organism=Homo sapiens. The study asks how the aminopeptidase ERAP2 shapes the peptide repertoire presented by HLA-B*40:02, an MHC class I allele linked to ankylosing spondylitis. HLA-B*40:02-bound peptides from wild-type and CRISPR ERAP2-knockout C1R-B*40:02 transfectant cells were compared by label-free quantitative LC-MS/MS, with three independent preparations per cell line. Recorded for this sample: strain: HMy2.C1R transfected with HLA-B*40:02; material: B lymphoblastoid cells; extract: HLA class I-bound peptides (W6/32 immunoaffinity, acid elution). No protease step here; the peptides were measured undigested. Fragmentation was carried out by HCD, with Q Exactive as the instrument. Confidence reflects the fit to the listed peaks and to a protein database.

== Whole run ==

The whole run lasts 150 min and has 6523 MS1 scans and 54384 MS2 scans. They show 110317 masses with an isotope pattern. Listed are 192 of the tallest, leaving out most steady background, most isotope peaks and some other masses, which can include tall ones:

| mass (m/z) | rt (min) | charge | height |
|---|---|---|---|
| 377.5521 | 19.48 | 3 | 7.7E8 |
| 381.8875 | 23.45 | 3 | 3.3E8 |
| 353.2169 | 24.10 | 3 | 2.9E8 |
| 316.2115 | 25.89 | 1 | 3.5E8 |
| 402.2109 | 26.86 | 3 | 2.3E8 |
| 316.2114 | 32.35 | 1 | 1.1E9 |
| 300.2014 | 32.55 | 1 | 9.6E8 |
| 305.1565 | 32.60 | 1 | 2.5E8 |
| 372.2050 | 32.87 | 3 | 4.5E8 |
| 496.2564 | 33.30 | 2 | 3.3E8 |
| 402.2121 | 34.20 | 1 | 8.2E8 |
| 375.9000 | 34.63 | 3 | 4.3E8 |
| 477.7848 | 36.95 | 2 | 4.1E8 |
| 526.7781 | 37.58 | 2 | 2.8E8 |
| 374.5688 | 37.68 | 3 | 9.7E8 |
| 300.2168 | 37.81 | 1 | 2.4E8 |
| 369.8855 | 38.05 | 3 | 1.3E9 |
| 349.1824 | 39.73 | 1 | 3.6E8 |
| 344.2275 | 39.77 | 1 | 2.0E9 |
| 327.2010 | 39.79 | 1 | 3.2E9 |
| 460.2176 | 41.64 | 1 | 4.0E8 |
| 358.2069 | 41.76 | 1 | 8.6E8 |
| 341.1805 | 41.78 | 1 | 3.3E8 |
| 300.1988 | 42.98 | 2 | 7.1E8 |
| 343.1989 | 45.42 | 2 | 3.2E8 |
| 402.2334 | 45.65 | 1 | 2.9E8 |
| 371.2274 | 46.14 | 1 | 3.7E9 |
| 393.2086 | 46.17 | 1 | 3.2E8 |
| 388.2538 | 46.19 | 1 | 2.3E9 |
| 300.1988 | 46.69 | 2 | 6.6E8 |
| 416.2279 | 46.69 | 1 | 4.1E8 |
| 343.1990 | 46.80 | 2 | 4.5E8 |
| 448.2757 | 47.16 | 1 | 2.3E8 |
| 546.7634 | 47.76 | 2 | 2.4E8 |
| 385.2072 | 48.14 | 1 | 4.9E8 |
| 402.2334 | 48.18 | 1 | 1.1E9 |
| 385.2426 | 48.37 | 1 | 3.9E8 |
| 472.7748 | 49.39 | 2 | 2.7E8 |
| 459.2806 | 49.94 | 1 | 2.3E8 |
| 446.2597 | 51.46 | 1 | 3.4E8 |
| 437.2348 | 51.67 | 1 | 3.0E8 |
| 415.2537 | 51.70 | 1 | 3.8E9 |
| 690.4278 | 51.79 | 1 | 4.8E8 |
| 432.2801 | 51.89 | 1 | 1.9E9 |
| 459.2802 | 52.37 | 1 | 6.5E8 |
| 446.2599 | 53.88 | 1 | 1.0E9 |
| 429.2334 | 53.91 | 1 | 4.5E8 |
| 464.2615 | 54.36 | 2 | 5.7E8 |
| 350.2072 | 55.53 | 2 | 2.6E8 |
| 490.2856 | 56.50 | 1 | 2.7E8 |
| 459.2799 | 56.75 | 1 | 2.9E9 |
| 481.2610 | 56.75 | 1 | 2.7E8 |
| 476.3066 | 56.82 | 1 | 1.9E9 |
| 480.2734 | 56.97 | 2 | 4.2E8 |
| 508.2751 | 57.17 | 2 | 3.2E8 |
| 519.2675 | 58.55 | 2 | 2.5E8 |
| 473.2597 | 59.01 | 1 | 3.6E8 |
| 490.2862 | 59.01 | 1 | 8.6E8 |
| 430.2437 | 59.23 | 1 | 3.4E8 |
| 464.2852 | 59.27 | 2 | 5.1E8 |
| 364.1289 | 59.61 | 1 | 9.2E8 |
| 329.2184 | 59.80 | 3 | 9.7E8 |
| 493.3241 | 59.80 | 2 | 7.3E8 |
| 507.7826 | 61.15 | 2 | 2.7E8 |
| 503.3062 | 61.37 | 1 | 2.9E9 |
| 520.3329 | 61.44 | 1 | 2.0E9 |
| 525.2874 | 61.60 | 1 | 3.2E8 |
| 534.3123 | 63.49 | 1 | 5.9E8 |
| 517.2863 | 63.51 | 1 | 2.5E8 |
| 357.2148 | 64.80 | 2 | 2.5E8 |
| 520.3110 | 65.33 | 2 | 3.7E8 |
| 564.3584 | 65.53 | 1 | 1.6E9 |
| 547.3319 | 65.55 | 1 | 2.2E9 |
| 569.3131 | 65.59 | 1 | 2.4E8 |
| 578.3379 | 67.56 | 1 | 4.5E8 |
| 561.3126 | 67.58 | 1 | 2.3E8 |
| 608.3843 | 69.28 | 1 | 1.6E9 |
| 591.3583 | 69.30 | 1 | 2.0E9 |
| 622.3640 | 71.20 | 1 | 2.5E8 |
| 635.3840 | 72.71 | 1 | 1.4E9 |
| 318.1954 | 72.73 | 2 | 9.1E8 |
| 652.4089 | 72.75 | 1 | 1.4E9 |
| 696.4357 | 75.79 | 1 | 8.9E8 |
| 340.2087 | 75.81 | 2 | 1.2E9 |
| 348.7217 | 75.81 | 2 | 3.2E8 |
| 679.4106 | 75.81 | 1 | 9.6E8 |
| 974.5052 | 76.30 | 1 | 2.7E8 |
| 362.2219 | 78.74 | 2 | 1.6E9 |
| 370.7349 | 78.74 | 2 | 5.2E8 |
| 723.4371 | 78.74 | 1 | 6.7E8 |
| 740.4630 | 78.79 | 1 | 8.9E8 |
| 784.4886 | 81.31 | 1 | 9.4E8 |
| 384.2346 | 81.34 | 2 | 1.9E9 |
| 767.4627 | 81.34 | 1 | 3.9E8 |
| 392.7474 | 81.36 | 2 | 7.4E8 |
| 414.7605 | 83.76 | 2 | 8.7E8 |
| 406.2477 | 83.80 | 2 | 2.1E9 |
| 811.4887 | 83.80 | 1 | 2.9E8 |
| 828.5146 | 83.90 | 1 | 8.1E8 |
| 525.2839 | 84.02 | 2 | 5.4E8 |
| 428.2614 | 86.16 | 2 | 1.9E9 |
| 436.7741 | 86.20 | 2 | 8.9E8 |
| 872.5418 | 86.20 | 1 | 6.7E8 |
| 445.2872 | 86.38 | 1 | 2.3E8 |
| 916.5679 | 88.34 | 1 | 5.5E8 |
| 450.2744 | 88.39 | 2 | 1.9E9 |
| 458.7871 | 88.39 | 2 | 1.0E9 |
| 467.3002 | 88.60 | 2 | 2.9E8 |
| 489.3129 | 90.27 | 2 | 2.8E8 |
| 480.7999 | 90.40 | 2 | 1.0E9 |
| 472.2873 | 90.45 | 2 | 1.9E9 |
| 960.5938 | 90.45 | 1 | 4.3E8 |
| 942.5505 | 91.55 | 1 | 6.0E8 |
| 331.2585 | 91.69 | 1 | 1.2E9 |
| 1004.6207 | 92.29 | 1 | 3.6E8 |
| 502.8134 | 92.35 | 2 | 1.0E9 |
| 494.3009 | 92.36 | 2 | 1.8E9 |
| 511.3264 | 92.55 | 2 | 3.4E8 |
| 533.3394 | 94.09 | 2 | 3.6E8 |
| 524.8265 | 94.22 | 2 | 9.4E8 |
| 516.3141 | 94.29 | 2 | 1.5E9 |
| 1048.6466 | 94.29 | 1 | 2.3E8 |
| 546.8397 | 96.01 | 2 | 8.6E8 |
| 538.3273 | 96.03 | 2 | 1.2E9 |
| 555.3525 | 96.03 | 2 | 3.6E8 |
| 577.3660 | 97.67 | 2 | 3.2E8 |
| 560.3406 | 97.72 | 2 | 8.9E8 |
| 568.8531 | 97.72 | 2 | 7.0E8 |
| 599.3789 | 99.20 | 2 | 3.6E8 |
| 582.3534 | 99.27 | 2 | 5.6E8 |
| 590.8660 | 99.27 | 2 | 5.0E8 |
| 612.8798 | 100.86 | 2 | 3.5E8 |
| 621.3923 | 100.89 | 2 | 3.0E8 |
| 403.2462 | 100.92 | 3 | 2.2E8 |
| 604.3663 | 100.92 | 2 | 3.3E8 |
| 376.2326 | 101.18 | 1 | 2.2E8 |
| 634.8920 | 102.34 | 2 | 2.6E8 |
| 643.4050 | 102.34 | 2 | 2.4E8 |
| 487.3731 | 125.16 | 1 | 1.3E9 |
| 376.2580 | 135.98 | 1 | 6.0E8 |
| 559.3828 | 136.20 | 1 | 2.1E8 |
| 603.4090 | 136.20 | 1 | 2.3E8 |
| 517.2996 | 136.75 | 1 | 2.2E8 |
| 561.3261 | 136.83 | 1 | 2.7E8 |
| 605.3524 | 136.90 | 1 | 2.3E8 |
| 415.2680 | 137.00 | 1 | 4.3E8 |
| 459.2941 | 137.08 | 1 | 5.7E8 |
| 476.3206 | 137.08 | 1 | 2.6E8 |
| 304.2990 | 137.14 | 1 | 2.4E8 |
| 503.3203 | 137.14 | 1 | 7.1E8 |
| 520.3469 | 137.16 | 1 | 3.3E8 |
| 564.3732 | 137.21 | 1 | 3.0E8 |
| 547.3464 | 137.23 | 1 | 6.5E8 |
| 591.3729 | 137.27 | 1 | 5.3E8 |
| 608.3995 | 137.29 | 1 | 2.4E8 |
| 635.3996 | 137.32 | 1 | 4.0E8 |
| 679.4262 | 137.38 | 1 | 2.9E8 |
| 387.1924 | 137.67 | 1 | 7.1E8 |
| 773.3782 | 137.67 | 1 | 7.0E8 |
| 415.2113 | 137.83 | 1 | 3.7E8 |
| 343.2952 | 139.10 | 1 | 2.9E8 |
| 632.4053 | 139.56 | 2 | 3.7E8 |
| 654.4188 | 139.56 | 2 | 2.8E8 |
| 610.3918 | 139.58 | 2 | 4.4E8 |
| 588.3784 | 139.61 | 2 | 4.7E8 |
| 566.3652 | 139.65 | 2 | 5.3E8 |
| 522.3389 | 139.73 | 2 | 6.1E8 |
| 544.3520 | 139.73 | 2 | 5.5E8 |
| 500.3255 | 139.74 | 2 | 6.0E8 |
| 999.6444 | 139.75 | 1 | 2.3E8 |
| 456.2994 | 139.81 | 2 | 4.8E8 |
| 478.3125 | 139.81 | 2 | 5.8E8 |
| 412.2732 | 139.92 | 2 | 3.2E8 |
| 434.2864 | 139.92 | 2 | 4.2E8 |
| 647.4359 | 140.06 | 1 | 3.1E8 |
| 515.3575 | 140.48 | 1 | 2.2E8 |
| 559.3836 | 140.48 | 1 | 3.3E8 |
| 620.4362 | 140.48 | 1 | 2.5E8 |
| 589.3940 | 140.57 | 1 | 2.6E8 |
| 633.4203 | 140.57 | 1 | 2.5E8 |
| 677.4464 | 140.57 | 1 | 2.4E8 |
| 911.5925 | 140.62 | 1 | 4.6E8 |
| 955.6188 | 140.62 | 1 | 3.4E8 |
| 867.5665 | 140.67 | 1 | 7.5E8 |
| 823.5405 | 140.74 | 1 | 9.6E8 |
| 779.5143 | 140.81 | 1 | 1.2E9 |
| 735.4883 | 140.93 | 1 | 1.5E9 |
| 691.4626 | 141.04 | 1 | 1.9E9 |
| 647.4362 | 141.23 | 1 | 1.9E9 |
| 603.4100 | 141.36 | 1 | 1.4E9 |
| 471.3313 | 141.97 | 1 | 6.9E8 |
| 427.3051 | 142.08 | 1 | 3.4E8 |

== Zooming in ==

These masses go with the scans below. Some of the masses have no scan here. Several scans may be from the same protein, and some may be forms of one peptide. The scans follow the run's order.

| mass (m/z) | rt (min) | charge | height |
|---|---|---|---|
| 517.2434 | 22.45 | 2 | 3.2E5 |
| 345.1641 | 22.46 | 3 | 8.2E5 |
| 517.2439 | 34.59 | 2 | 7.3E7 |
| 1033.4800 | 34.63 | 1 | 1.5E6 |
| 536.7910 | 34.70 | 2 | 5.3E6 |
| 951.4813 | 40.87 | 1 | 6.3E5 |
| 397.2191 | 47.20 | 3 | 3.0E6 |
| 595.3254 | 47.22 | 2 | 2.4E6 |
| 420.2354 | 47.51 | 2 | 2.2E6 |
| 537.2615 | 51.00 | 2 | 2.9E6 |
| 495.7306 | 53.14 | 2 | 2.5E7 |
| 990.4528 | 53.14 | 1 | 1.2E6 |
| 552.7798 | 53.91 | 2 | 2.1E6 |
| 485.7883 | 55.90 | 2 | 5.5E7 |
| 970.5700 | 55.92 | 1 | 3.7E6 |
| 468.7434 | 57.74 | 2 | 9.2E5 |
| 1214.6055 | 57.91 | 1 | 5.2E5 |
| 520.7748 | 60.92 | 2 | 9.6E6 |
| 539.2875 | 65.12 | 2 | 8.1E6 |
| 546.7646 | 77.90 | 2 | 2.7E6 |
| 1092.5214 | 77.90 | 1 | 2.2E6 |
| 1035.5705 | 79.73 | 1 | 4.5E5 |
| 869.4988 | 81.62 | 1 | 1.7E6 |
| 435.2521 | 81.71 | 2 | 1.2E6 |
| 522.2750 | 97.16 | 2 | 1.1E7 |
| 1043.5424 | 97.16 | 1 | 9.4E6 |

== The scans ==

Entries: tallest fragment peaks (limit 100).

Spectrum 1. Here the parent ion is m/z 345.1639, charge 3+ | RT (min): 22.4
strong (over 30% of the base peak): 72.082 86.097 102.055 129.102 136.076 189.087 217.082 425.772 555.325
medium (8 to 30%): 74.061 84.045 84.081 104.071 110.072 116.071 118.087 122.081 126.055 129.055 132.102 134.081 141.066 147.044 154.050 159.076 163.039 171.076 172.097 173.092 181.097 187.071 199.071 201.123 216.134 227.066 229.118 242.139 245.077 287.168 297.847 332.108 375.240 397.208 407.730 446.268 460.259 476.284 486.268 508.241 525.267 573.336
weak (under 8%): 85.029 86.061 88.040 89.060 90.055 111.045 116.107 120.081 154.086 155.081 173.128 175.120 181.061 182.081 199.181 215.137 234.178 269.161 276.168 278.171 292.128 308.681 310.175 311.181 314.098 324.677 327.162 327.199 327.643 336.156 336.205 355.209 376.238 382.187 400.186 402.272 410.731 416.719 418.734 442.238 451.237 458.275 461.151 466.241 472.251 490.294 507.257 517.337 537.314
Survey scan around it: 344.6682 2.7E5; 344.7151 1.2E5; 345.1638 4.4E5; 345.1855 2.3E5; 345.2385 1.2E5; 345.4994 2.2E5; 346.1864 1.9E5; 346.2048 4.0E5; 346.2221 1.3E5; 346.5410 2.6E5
What it could be:
1) SEDEPTRSL - secure, 99%
Source protein: Transportin-1 (TNPO1, Q92973) (or a close relative)
Fragment matches: 74.061 [imm T], 84.045 [imm E-H2O], 86.097 [imm L/I], 88.040 [imm D], 102.055 [imm E], 132.102 [y1+], 189.087 [a2+], 199.071 [b2-H2O+], 201.123 [y2-H2O+], 217.082 [b2+], 287.168 [y5++], 314.098 [b3-H2O+], 332.108 [b3+], 355.209 [int(PTR)], 442.238 [int(PTRS)], 458.275 [y4-H2O+], 461.151 [b4+], 476.284 [y4+], 555.325 [y5-H2O+], 573.336 [y5+]

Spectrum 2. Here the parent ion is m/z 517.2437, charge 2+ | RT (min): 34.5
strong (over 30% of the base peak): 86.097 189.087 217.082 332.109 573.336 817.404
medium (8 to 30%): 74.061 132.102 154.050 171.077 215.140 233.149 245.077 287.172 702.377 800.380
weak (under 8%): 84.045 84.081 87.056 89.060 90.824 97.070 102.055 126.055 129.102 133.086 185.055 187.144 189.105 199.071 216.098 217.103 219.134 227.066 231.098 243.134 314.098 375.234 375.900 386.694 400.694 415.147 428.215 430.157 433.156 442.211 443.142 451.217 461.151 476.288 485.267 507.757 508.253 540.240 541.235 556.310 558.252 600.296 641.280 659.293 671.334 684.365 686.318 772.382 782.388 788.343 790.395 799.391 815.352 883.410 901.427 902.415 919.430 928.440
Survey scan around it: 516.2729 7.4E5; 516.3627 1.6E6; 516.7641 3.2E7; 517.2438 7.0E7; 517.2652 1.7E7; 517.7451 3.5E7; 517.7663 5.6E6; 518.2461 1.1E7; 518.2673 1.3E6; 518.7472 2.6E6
The same neutral mass as scan 1, in a different charge state, but 12 min later. Recurring here: that scan's b2+, b3+, b4+, y1+, y4+, y5+ and y5++.
What it could be:
1) SEDEPTRSL - secure, 99%
Source protein: Transportin-1 (TNPO1, Q92973) (or a close relative)
Fragment matches: 74.061 [imm T], 84.045 [imm E-H2O], 86.097 [imm L/I], 102.055 [imm E], 132.102 [y1+], 189.087 [a2+], 199.071 [b2-H2O+], 217.082 [b2+], 219.134 [y2+], 227.066 [int(ED-H2O)], 245.077 [int(ED)], 287.172 [y5++], 314.098 [b3-H2O+], 332.109 [b3+], 375.234 [y3+], 400.694 [y7-NH3++], 433.156 [a4+], 443.142 [b4-H2O+], 461.151 [b4+], 476.288 [y4+], 556.310 [y5-NH3+], 573.336 [y5+], 684.365 [y6-H2O+], 702.377 [y6+], 799.391 [y7-H2O+], 800.380 [y7-NH3+], 815.352 [b7+], 817.404 [y7+], 928.440 [y8-H2O+]

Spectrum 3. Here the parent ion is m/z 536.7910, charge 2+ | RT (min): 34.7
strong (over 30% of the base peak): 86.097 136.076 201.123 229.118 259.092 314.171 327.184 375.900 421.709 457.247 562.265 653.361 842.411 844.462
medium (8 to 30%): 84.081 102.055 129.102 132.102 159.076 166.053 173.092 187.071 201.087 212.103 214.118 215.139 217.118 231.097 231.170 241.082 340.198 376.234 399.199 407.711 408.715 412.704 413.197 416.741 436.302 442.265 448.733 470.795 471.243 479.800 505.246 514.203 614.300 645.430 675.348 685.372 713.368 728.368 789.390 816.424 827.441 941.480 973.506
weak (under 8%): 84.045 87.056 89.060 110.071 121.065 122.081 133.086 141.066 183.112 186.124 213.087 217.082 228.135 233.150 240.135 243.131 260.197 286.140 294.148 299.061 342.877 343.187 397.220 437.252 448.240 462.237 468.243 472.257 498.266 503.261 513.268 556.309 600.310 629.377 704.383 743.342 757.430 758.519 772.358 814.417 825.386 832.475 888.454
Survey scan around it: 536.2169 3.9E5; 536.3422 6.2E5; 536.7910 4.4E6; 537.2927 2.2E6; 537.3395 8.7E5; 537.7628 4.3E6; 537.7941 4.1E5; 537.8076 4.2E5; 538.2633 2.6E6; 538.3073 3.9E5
What it could be:
1) VESQRQNVL - secure, 99%
Source protein: E3 ubiquitin-protein ligase TRIM11 (TRIM11, Q96F44)
Fragment matches: 84.045 [imm E-H2O], 86.097 [imm L/I], 87.056 [imm N], 102.055 [imm E], 132.102 [y1+], 201.123 [a2+], 229.118 [b2+], 231.170 [y2+], 412.704 [b7-H2O++], 413.197 [b7-NH3++], 421.709 [b7++], 462.237 [b8-H2O++], 471.243 [b8++], 600.310 [b5+], 629.377 [y5+], 728.368 [b6+], 757.430 [y6+], 814.417 [a7+], 825.386 [b7-NH3+], 827.441 [y7-NH3+], 842.411 [b7+], 844.462 [y7+], 941.480 [b8+], 973.506 [y8+]

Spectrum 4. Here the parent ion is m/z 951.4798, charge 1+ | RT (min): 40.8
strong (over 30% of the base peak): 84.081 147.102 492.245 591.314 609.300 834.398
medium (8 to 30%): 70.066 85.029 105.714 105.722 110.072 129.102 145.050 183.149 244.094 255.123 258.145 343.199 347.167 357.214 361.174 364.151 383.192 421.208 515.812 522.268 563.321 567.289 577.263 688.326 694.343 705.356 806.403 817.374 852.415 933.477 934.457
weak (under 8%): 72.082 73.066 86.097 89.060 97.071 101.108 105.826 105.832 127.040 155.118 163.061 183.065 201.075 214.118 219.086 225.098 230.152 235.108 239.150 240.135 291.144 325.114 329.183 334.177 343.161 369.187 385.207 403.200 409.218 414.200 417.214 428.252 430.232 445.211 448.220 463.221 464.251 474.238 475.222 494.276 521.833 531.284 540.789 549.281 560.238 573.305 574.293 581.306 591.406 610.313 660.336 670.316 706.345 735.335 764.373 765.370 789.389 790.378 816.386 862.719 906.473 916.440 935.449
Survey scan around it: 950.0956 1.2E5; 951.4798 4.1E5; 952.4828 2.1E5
What it could be:
1) KEYAVNEV - secure, 99%
Source protein: Mortality factor 4-like protein 2 (MORF4L2, Q15014) (or a close relative)
Fragment matches: 72.082 [imm V], 84.081 [imm K-NH3], 101.108 [a1+], 230.152 [a2+], 258.145 [b2+], 334.177 [int(YAV)], 343.161 [y3-H2O+], 361.174 [y3+], 364.151 [int(EYA)], 414.200 [int(AVNE)], 421.208 [b3+], 448.220 [int(YAVN)], 463.221 [int(EYAV)], 464.251 [a4+], 474.238 [b4-H2O+], 475.222 [b4-NH3+], 492.245 [b4+], 563.321 [a5+], 573.305 [b5-H2O+], 574.293 [b5-NH3+], 591.314 [b5+], 688.326 [b6-NH3+], 694.343 [y6+], 705.356 [b6+], 806.403 [a7+], 816.386 [b7-H2O+], 817.374 [b7-NH3+], 834.398 [b7+], 933.477 [prec-H2O+], 934.457 [prec-NH3+]

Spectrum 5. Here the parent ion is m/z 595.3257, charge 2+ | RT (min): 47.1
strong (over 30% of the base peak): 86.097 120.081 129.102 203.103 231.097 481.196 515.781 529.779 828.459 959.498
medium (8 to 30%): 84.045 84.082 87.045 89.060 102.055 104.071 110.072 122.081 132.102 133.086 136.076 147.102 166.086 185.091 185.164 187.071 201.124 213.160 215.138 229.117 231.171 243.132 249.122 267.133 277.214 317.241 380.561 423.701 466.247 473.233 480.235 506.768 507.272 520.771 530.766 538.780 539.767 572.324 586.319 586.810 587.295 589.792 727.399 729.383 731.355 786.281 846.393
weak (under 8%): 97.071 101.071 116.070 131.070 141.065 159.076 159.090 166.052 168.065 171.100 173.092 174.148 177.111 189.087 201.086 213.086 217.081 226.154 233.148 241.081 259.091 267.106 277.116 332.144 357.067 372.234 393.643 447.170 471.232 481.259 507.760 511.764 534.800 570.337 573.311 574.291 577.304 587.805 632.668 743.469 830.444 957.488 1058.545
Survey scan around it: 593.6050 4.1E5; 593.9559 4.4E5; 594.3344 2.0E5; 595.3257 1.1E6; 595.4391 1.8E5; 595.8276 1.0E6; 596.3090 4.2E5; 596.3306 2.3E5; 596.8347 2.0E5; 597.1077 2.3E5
What it could be:
1) TETDRKDLVL - secure, 99%
Source protein: Rap guanine nucleotide exchange factor 1 (RAPGEF1, Q13905)
Fragment matches: 84.045 [imm E-H2O], 84.082 [imm K-NH3], 86.097 [imm L/I], 102.055 [imm E], 132.102 [y1+], 203.103 [a2+], 213.086 [b2-H2O+], 213.160 [y2-H2O+], 231.097 [b2+], 231.171 [y2+], 332.144 [b3+], 423.701 [b7++], 447.170 [b4+], 471.232 [b8-H2O++], 480.235 [b8++], 520.771 [b9-H2O++], 529.779 [b9++], 586.319 [prec-H2O++], 586.810 [prec-NH3++], 731.355 [b6+], 743.469 [y6+], 846.393 [b7+], 959.498 [b8+], 1058.545 [b9+]

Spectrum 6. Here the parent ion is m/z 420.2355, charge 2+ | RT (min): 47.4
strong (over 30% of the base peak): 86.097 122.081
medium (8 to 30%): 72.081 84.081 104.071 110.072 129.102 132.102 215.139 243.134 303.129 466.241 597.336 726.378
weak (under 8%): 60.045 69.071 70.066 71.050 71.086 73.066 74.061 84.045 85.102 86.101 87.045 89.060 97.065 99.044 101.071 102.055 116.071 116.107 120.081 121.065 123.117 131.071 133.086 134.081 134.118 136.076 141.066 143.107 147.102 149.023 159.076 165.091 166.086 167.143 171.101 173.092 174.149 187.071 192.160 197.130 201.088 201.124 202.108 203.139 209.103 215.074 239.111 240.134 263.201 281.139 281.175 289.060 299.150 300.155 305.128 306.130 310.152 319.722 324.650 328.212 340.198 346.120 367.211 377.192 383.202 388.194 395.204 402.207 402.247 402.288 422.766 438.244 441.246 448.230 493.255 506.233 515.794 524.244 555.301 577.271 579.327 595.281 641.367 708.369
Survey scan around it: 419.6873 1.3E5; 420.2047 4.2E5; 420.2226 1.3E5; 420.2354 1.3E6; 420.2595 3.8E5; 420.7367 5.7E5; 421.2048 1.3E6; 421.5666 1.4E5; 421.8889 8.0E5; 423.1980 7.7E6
What it could be:
1) IEGVTHAL - secure, 99%
Source protein: Bifunctional glutamate/proline--tRNA ligase (EPRS1, P07814)
Fragment matches: 72.081 [imm V], 74.061 [imm T], 84.045 [imm E-H2O], 86.097 [imm L/I], 102.055 [imm E], 110.072 [imm H], 132.102 [y1+], 159.076 [int(EG-CO)], 187.071 [int(EG)], 201.124 [int(VT)], 203.139 [y2+], 209.103 [int(HA)], 215.139 [a2+], 243.134 [b2+], 300.155 [b3+], 310.152 [int(THA)], 340.198 [y3+], 395.204 [int(GVTH)], 441.246 [y4+], 579.327 [y6-H2O+], 597.336 [y6+], 708.369 [b7+], 726.378 [y7+]

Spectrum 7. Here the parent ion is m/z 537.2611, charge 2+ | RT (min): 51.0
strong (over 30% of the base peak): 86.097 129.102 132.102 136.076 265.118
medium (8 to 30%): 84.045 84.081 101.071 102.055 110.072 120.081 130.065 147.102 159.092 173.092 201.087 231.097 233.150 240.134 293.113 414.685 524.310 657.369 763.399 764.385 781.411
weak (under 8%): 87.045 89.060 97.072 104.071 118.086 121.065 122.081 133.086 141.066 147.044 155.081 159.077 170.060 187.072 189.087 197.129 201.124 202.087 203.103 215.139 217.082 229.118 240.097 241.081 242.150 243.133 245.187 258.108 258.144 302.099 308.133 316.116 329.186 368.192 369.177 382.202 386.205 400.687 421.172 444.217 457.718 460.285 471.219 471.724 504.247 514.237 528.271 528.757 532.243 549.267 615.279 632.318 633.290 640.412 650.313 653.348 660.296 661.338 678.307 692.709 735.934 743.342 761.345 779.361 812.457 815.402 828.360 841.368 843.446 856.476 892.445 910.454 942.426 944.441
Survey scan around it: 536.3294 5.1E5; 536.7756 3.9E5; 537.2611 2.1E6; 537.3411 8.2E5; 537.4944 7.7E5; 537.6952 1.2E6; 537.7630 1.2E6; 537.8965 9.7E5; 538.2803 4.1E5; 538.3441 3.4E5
What it could be:
1) YEQEKYTL - secure, 99%
Source protein: Protein Spindly (SPDL1, Q96EA4)
Fragment matches: 84.045 [imm E-H2O], 84.081 [imm K-NH3], 86.097 [imm L/I], 101.071 [imm Q], 102.055 [imm E], 132.102 [y1+], 136.076 [imm Y], 215.139 [y2-H2O+], 233.150 [y2+], 240.097 [int(EQ-H2O)], 240.134 [int(EK-H2O)], 258.108 [int(EQ)], 258.144 [int(EK)], 265.118 [a2+], 293.113 [b2+], 368.192 [int(QEK-H2O)], 382.202 [y6-H2O++], 386.205 [int(QEK)], 421.172 [b3+], 524.310 [y4+], 528.757 [prec-NH3++], 549.267 [int(QEKY)], 650.313 [a5+], 653.348 [y5+], 660.296 [b5-H2O+], 678.307 [b5+], 763.399 [y6-H2O+], 764.385 [y6-NH3+], 781.411 [y6+], 841.368 [b6+], 892.445 [y7-H2O+], 910.454 [y7+], 942.426 [b7+]

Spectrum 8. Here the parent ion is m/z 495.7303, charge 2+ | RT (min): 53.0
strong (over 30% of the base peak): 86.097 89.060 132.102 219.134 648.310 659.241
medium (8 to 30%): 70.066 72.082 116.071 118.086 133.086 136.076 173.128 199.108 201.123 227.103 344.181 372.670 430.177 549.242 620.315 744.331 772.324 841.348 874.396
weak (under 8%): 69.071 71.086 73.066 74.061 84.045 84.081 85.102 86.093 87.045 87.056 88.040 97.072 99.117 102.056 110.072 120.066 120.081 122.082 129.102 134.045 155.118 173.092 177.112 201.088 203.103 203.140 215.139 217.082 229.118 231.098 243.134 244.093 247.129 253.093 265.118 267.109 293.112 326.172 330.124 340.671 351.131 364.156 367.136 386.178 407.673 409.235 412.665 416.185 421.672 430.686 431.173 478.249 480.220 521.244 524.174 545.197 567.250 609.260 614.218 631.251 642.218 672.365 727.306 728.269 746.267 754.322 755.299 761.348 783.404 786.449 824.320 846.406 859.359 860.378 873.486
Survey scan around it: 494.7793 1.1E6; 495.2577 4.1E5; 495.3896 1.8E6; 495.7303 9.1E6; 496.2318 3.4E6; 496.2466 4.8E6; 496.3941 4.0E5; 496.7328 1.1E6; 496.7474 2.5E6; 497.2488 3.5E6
What it could be:
1) YEHDNISL - secure, 98%
Source protein: U3 small nucleolar RNA-associated protein 4 homolog (UTP4, Q969X6)
Fragment matches: 84.045 [imm E-H2O], 86.097 [imm L/I], 87.056 [imm N], 88.040 [imm D], 102.056 [imm E], 110.072 [imm H], 132.102 [y1+], 136.076 [imm Y], 201.123 [y2-H2O+], 219.134 [y2+], 253.093 [int(HD)], 265.118 [a2+], 267.109 [int(EH)], 293.112 [b2+], 330.124 [b5++], 340.671 [y6-H2O++], 367.136 [int(HDN)], 421.672 [b7-NH3++], 430.177 [b3+], 480.220 [int(HDNI)], 545.197 [b4+], 631.251 [a5+], 642.218 [b5-NH3+], 659.241 [b5+], 744.331 [a6+], 754.322 [b6-H2O+], 755.299 [b6-NH3+], 772.324 [b6+], 841.348 [b7-H2O+], 859.359 [b7+]

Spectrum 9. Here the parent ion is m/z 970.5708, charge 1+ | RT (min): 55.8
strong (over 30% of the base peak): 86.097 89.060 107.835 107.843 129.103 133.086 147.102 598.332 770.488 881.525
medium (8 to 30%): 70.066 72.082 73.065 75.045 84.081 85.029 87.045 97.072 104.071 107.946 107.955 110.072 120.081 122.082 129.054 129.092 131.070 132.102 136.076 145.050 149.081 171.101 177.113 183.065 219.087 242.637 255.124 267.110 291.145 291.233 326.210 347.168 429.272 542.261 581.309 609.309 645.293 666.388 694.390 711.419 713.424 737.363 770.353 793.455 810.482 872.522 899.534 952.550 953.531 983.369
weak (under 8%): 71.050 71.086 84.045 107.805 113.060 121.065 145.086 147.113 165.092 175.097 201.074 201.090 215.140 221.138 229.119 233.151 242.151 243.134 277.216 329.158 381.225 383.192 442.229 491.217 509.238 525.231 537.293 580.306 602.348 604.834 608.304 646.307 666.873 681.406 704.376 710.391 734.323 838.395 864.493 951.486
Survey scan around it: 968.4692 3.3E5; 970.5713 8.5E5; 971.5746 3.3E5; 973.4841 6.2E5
What it could be:
1) AELQRLVAA - secure, 99%
Source protein: Mitochondrial import inner membrane translocase subunit Tim8 B (TIMM8B, Q9Y5J9)
Fragment matches: 72.082 [imm V], 84.045 [imm E-H2O], 86.097 [imm L/I], 201.090 [b2+], 242.151 [y3-H2O+], 442.229 [b4+], 581.309 [b5-NH3+], 598.332 [b5+], 694.390 [b6-NH3+], 711.419 [b6+], 770.488 [y7+], 793.455 [b7-NH3+], 810.482 [b7+], 864.493 [b8-NH3+], 881.525 [b8+], 899.534 [y8+], 952.550 [prec-H2O+], 953.531 [prec-NH3+]

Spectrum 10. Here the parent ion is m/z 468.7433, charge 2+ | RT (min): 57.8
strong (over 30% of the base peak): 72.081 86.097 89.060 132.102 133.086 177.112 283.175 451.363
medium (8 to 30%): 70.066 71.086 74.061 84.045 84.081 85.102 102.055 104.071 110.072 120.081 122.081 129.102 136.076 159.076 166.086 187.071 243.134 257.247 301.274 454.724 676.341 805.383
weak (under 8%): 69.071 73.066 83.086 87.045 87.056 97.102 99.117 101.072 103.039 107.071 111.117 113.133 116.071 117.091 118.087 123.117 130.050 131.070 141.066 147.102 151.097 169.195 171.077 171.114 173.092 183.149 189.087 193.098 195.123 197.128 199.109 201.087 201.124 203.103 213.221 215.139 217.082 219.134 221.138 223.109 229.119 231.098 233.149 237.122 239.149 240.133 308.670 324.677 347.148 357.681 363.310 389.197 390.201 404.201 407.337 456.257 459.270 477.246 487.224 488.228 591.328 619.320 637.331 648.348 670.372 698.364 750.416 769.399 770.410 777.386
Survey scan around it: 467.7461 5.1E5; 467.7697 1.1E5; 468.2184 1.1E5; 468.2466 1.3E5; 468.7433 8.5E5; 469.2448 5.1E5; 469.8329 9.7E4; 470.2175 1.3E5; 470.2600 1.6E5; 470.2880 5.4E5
What it could be:
1) GEIRGYEL - probable, 95%
Source protein: Glutathione hydrolase 1 proenzyme (GGT1, P19440) (or a close relative)
Fragment matches: 84.045 [imm E-H2O], 86.097 [imm L/I], 102.055 [imm E], 132.102 [y1+], 136.076 [imm Y], 159.076 [a2+], 187.071 [b2+], 243.134 [y2-H2O+], 456.257 [b4+], 619.320 [y5-H2O+], 637.331 [y5+], 648.348 [a6+], 676.341 [b6+], 750.416 [y6+], 777.386 [a7+], 805.383 [b7+]

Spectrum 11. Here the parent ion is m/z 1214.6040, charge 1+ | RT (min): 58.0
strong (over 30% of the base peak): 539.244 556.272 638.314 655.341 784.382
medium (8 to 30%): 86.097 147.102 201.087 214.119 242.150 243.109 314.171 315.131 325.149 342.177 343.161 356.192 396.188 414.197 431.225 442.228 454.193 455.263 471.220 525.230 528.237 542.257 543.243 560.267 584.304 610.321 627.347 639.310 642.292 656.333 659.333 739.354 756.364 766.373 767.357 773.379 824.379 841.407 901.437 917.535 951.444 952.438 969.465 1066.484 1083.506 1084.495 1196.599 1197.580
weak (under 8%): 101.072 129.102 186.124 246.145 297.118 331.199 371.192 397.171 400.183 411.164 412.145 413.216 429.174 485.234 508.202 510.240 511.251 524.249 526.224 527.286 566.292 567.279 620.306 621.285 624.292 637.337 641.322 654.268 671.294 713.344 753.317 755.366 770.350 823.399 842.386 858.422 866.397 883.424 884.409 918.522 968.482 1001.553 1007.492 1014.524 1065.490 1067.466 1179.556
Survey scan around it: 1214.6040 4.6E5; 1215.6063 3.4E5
What it could be:
1) AEIQNVEGQNL - secure, 99%
Source protein: Nuclear body protein SP140 (SP140, Q13342)
Fragment matches: 86.097 [imm L/I], 101.072 [imm Q], 186.124 [int(NV-CO)], 201.087 [b2+], 214.119 [int(NV)], 242.150 [int(IQ)], 243.109 [int(QN)], 246.145 [y2+], 297.118 [int(EGQ-H2O)], 314.171 [b3+], 315.131 [int(EGQ)], 325.149 [int(NVE-H2O)], 342.177 [int(QNV)], 343.161 [int(NVE)], 356.192 [y3-H2O+], 371.192 [int(EIQ)], 400.183 [int(NVEG)], 413.216 [y4-H2O+], 414.197 [int(VEGQ)], 429.174 [int(EGQN)], 431.225 [y4+], 442.228 [b4+], 455.263 [int(IQNV)], 471.220 [int(QNVE)], 485.234 [int(EIQN)], 539.244 [b5-NH3+], 542.257 [y5-H2O+], 543.243 [y5-NH3+], 556.272 [b5+], 560.267 [y5+], 627.347 [a6+], 638.314 [b6-NH3+], 641.322 [y6-H2O+], 655.341 [b6+], 659.333 [y6+], 755.366 [y7-H2O+], 766.373 [b7-H2O+], 767.357 [b7-NH3+], 773.379 [y7+], 784.382 [b7+], 823.399 [b8-H2O+], 824.379 [b8-NH3+], 841.407 [b8+], 883.424 [y8-H2O+], 884.409 [y8-NH3+], 901.437 [y8+], 951.444 [b9-H2O+], 952.438 [b9-NH3+], 969.465 [b9+], 1014.524 [y9+], 1065.490 [b10-H2O+], 1066.484 [b10-NH3+], 1083.506 [b10+], 1196.599 [prec-H2O+], 1197.580 [prec-NH3+]

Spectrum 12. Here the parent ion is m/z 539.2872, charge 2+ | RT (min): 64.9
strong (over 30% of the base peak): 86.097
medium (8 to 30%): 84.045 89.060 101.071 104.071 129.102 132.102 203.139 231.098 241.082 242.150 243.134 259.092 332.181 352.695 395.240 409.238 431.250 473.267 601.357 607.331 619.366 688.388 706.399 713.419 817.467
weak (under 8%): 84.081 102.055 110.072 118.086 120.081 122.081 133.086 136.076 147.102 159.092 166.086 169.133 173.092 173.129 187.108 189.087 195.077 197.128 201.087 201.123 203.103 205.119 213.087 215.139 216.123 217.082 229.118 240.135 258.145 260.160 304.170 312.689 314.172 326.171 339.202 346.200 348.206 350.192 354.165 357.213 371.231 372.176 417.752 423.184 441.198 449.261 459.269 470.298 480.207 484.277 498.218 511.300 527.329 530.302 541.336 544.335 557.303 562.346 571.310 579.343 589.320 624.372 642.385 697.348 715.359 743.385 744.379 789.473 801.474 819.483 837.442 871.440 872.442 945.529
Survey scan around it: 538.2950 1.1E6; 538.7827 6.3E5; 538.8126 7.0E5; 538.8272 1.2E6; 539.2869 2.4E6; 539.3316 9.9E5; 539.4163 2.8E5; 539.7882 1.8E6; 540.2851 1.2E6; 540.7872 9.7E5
What it could be: no reliable match

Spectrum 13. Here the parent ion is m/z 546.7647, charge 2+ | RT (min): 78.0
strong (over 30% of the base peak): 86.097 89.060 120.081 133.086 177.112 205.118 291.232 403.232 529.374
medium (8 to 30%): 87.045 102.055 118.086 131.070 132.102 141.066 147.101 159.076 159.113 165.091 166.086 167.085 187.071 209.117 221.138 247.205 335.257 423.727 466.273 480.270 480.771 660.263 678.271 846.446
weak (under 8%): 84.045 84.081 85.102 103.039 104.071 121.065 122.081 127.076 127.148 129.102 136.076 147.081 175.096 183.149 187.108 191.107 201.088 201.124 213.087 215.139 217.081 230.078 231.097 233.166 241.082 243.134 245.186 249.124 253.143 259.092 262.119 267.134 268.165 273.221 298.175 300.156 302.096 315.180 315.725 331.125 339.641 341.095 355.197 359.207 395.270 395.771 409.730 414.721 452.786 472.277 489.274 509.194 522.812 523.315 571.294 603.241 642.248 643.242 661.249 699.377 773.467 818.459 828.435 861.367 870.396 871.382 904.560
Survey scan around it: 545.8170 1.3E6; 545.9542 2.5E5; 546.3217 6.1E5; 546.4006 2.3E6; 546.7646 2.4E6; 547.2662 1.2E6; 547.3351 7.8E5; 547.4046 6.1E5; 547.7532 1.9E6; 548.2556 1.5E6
What it could be:
1) EEFNTGPLSV - secure, 99%
Source protein: Small nuclear ribonucleoprotein Sm D2 (SNRPD2, P62316)
Fragment matches: 84.045 [imm E-H2O], 86.097 [imm L/I], 102.055 [a1+], 118.086 [y1+], 120.081 [imm F], 187.108 [y2-H2O+], 205.118 [y2+], 231.097 [a2+], 241.082 [b2-H2O+], 259.092 [b2+], 268.165 [int(GPL)], 298.175 [int(PLS)], 355.197 [int(GPLS)], 472.277 [y5+], 603.241 [b5-H2O+], 660.263 [b6-H2O+], 661.249 [b6-NH3+], 678.271 [b6+], 870.396 [b8-H2O+], 871.382 [b8-NH3+]

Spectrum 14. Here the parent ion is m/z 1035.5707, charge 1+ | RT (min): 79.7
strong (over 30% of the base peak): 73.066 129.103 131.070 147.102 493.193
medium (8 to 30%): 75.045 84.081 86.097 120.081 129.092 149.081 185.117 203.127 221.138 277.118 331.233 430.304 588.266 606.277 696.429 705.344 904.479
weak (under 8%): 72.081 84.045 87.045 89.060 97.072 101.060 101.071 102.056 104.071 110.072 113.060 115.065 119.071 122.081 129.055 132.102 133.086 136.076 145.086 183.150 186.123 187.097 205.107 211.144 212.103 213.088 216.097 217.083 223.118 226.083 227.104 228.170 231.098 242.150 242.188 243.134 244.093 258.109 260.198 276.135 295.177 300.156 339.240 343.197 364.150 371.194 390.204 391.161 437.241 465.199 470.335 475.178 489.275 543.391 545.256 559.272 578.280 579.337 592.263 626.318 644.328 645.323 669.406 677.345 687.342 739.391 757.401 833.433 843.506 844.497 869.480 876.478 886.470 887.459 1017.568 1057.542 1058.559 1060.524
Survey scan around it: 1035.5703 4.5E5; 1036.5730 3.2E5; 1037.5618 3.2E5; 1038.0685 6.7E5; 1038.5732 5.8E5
What it could be:
1) SEFEIVKAI - secure, 99%
Source protein: Alpha-centractin (ACTR1A, P61163)
Fragment matches: 72.081 [imm V], 84.045 [imm E-H2O], 84.081 [imm K-NH3], 86.097 [imm L/I], 102.056 [imm E], 120.081 [imm F], 132.102 [y1+], 217.083 [b2+], 331.233 [y3+], 364.150 [b3+], 390.204 [int(FEI)], 430.304 [y4+], 465.199 [a4+], 475.178 [b4-H2O+], 489.275 [int(FEIV)], 493.193 [b4+], 543.391 [y5+], 578.280 [a5+], 588.266 [b5-H2O+], 606.277 [b5+], 687.342 [b6-H2O+], 705.344 [b6+], 833.433 [b7+], 876.478 [a8+], 886.470 [b8-H2O+], 887.459 [b8-NH3+], 904.479 [b8+], 1017.568 [prec-H2O+]

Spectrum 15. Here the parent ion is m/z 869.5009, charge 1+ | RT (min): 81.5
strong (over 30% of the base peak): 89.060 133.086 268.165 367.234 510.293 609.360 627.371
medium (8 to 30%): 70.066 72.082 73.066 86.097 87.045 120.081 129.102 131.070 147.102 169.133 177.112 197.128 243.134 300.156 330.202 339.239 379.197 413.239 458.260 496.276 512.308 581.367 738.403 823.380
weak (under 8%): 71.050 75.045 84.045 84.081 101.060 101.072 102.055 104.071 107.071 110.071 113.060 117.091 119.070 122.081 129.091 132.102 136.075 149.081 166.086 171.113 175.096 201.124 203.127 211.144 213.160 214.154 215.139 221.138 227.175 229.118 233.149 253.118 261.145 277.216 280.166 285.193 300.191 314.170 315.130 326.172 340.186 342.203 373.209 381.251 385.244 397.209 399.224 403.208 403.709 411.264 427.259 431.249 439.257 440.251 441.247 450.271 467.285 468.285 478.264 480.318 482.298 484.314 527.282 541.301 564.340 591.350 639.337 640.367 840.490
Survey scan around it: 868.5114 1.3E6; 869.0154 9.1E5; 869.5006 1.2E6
What it could be:
1) LEPVAVEL - probable, 95%
Source protein: Phosphoglycerate kinase 1 (PGK1, P00558)
Fragment matches: 70.066 [imm P], 72.082 [imm V], 84.045 [imm E-H2O], 86.097 [imm L/I], 102.055 [imm E], 132.102 [y1+], 215.139 [a2+], 243.134 [b2+], 261.145 [y2+], 268.165 [int(PVA)], 300.156 [int(AVE)], 326.172 [int(EPV)], 340.186 [b3+], 342.203 [y3-H2O+], 367.234 [int(PVAV)], 397.209 [int(EPVA)], 399.224 [int(VAVE)], 413.239 [y4-H2O+], 431.249 [y4+], 439.257 [b4+], 482.298 [a5+], 496.276 [int(PVAVE)], 510.293 [b5+], 512.308 [y5-H2O+], 581.367 [a6+], 591.350 [b6-H2O+], 609.360 [b6+], 627.371 [y6+], 738.403 [b7+]

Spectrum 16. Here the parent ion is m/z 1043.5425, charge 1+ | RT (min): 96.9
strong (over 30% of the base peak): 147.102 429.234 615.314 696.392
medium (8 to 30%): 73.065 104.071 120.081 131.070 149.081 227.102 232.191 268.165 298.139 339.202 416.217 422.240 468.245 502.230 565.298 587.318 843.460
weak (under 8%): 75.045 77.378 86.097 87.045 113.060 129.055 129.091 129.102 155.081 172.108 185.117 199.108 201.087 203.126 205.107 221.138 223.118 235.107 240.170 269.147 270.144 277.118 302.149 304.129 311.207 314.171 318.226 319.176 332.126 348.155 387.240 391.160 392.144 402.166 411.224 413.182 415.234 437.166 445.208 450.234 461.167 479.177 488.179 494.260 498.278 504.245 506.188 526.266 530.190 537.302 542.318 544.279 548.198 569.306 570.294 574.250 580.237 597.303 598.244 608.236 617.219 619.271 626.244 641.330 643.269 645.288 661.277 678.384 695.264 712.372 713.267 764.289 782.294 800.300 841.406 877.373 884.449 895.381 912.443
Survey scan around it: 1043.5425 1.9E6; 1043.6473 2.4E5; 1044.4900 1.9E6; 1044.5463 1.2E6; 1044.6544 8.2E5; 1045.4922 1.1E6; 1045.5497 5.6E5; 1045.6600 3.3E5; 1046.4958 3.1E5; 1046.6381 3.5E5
What it could be:
1) AEFPGLPEAL - secure, 99%
Source protein: Tyrosine-protein kinase JAK3 (JAK3, P52333)
Fragment matches: 86.097 [imm L/I], 120.081 [imm F], 201.087 [b2+], 268.165 [int(PGL)], 298.139 [int(PEA)], 302.149 [int(FPG)], 314.171 [y3-H2O+], 348.155 [b3+], 411.224 [y4-H2O+], 415.234 [int(FPGL)], 429.234 [y4+], 445.208 [b4+], 494.260 [int(PGLPE)], 502.230 [b5+], 542.318 [y5+], 565.298 [int(PGLPEA)], 587.318 [a6+], 597.303 [b6-H2O+], 615.314 [b6+], 678.384 [y7-H2O+], 696.392 [y7+], 712.372 [b7+], 841.406 [b8+], 843.460 [y8+], 884.449 [a9+], 912.443 [b9+]

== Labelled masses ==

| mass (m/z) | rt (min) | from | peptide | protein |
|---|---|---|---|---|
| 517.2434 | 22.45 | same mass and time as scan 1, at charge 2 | SEDEPTRSL | TNPO1 (or a close relative) |
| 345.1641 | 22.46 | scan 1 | SEDEPTRSL | TNPO1 (or a close relative) |
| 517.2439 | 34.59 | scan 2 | SEDEPTRSL | TNPO1 (or a close relative) |
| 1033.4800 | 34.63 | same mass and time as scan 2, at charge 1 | SEDEPTRSL | TNPO1 (or a close relative) |
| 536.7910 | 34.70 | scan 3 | VESQRQNVL | TRIM11 |
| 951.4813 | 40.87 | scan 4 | KEYAVNEV | MORF4L2 (or a close relative) |
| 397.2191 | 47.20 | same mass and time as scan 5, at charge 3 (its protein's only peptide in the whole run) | TETDRKDLVL | RAPGEF1 (rests on one peptide) |
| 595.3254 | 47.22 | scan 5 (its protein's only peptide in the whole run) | TETDRKDLVL | RAPGEF1 (rests on one peptide) |
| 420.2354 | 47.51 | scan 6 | IEGVTHAL | EPRS1 |
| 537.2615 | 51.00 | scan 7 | YEQEKYTL | SPDL1 |
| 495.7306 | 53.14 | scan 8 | YEHDNISL | UTP4 |
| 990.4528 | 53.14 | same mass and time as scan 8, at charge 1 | YEHDNISL | UTP4 |
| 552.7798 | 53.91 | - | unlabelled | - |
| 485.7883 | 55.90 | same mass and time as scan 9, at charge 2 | AELQRLVAA | TIMM8B |
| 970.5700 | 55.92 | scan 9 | AELQRLVAA | TIMM8B |
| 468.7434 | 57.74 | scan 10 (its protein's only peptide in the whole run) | GEIRGYEL | GGT1 (or a close relative) (rests on one peptide) |
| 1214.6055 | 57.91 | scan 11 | AEIQNVEGQNL | SP140 |
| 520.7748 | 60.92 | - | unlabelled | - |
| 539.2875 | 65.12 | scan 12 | unlabelled | - |
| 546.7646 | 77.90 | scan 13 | EEFNTGPLSV | SNRPD2 |
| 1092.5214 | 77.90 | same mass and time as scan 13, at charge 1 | EEFNTGPLSV | SNRPD2 |
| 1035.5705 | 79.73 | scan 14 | SEFEIVKAI | ACTR1A |
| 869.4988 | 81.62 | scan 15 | LEPVAVEL | PGK1 |
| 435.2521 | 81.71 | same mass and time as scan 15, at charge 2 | LEPVAVEL | PGK1 |
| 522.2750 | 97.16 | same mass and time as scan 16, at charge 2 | AEFPGLPEAL | JAK3 |
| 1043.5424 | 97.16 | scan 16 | AEFPGLPEAL | JAK3 |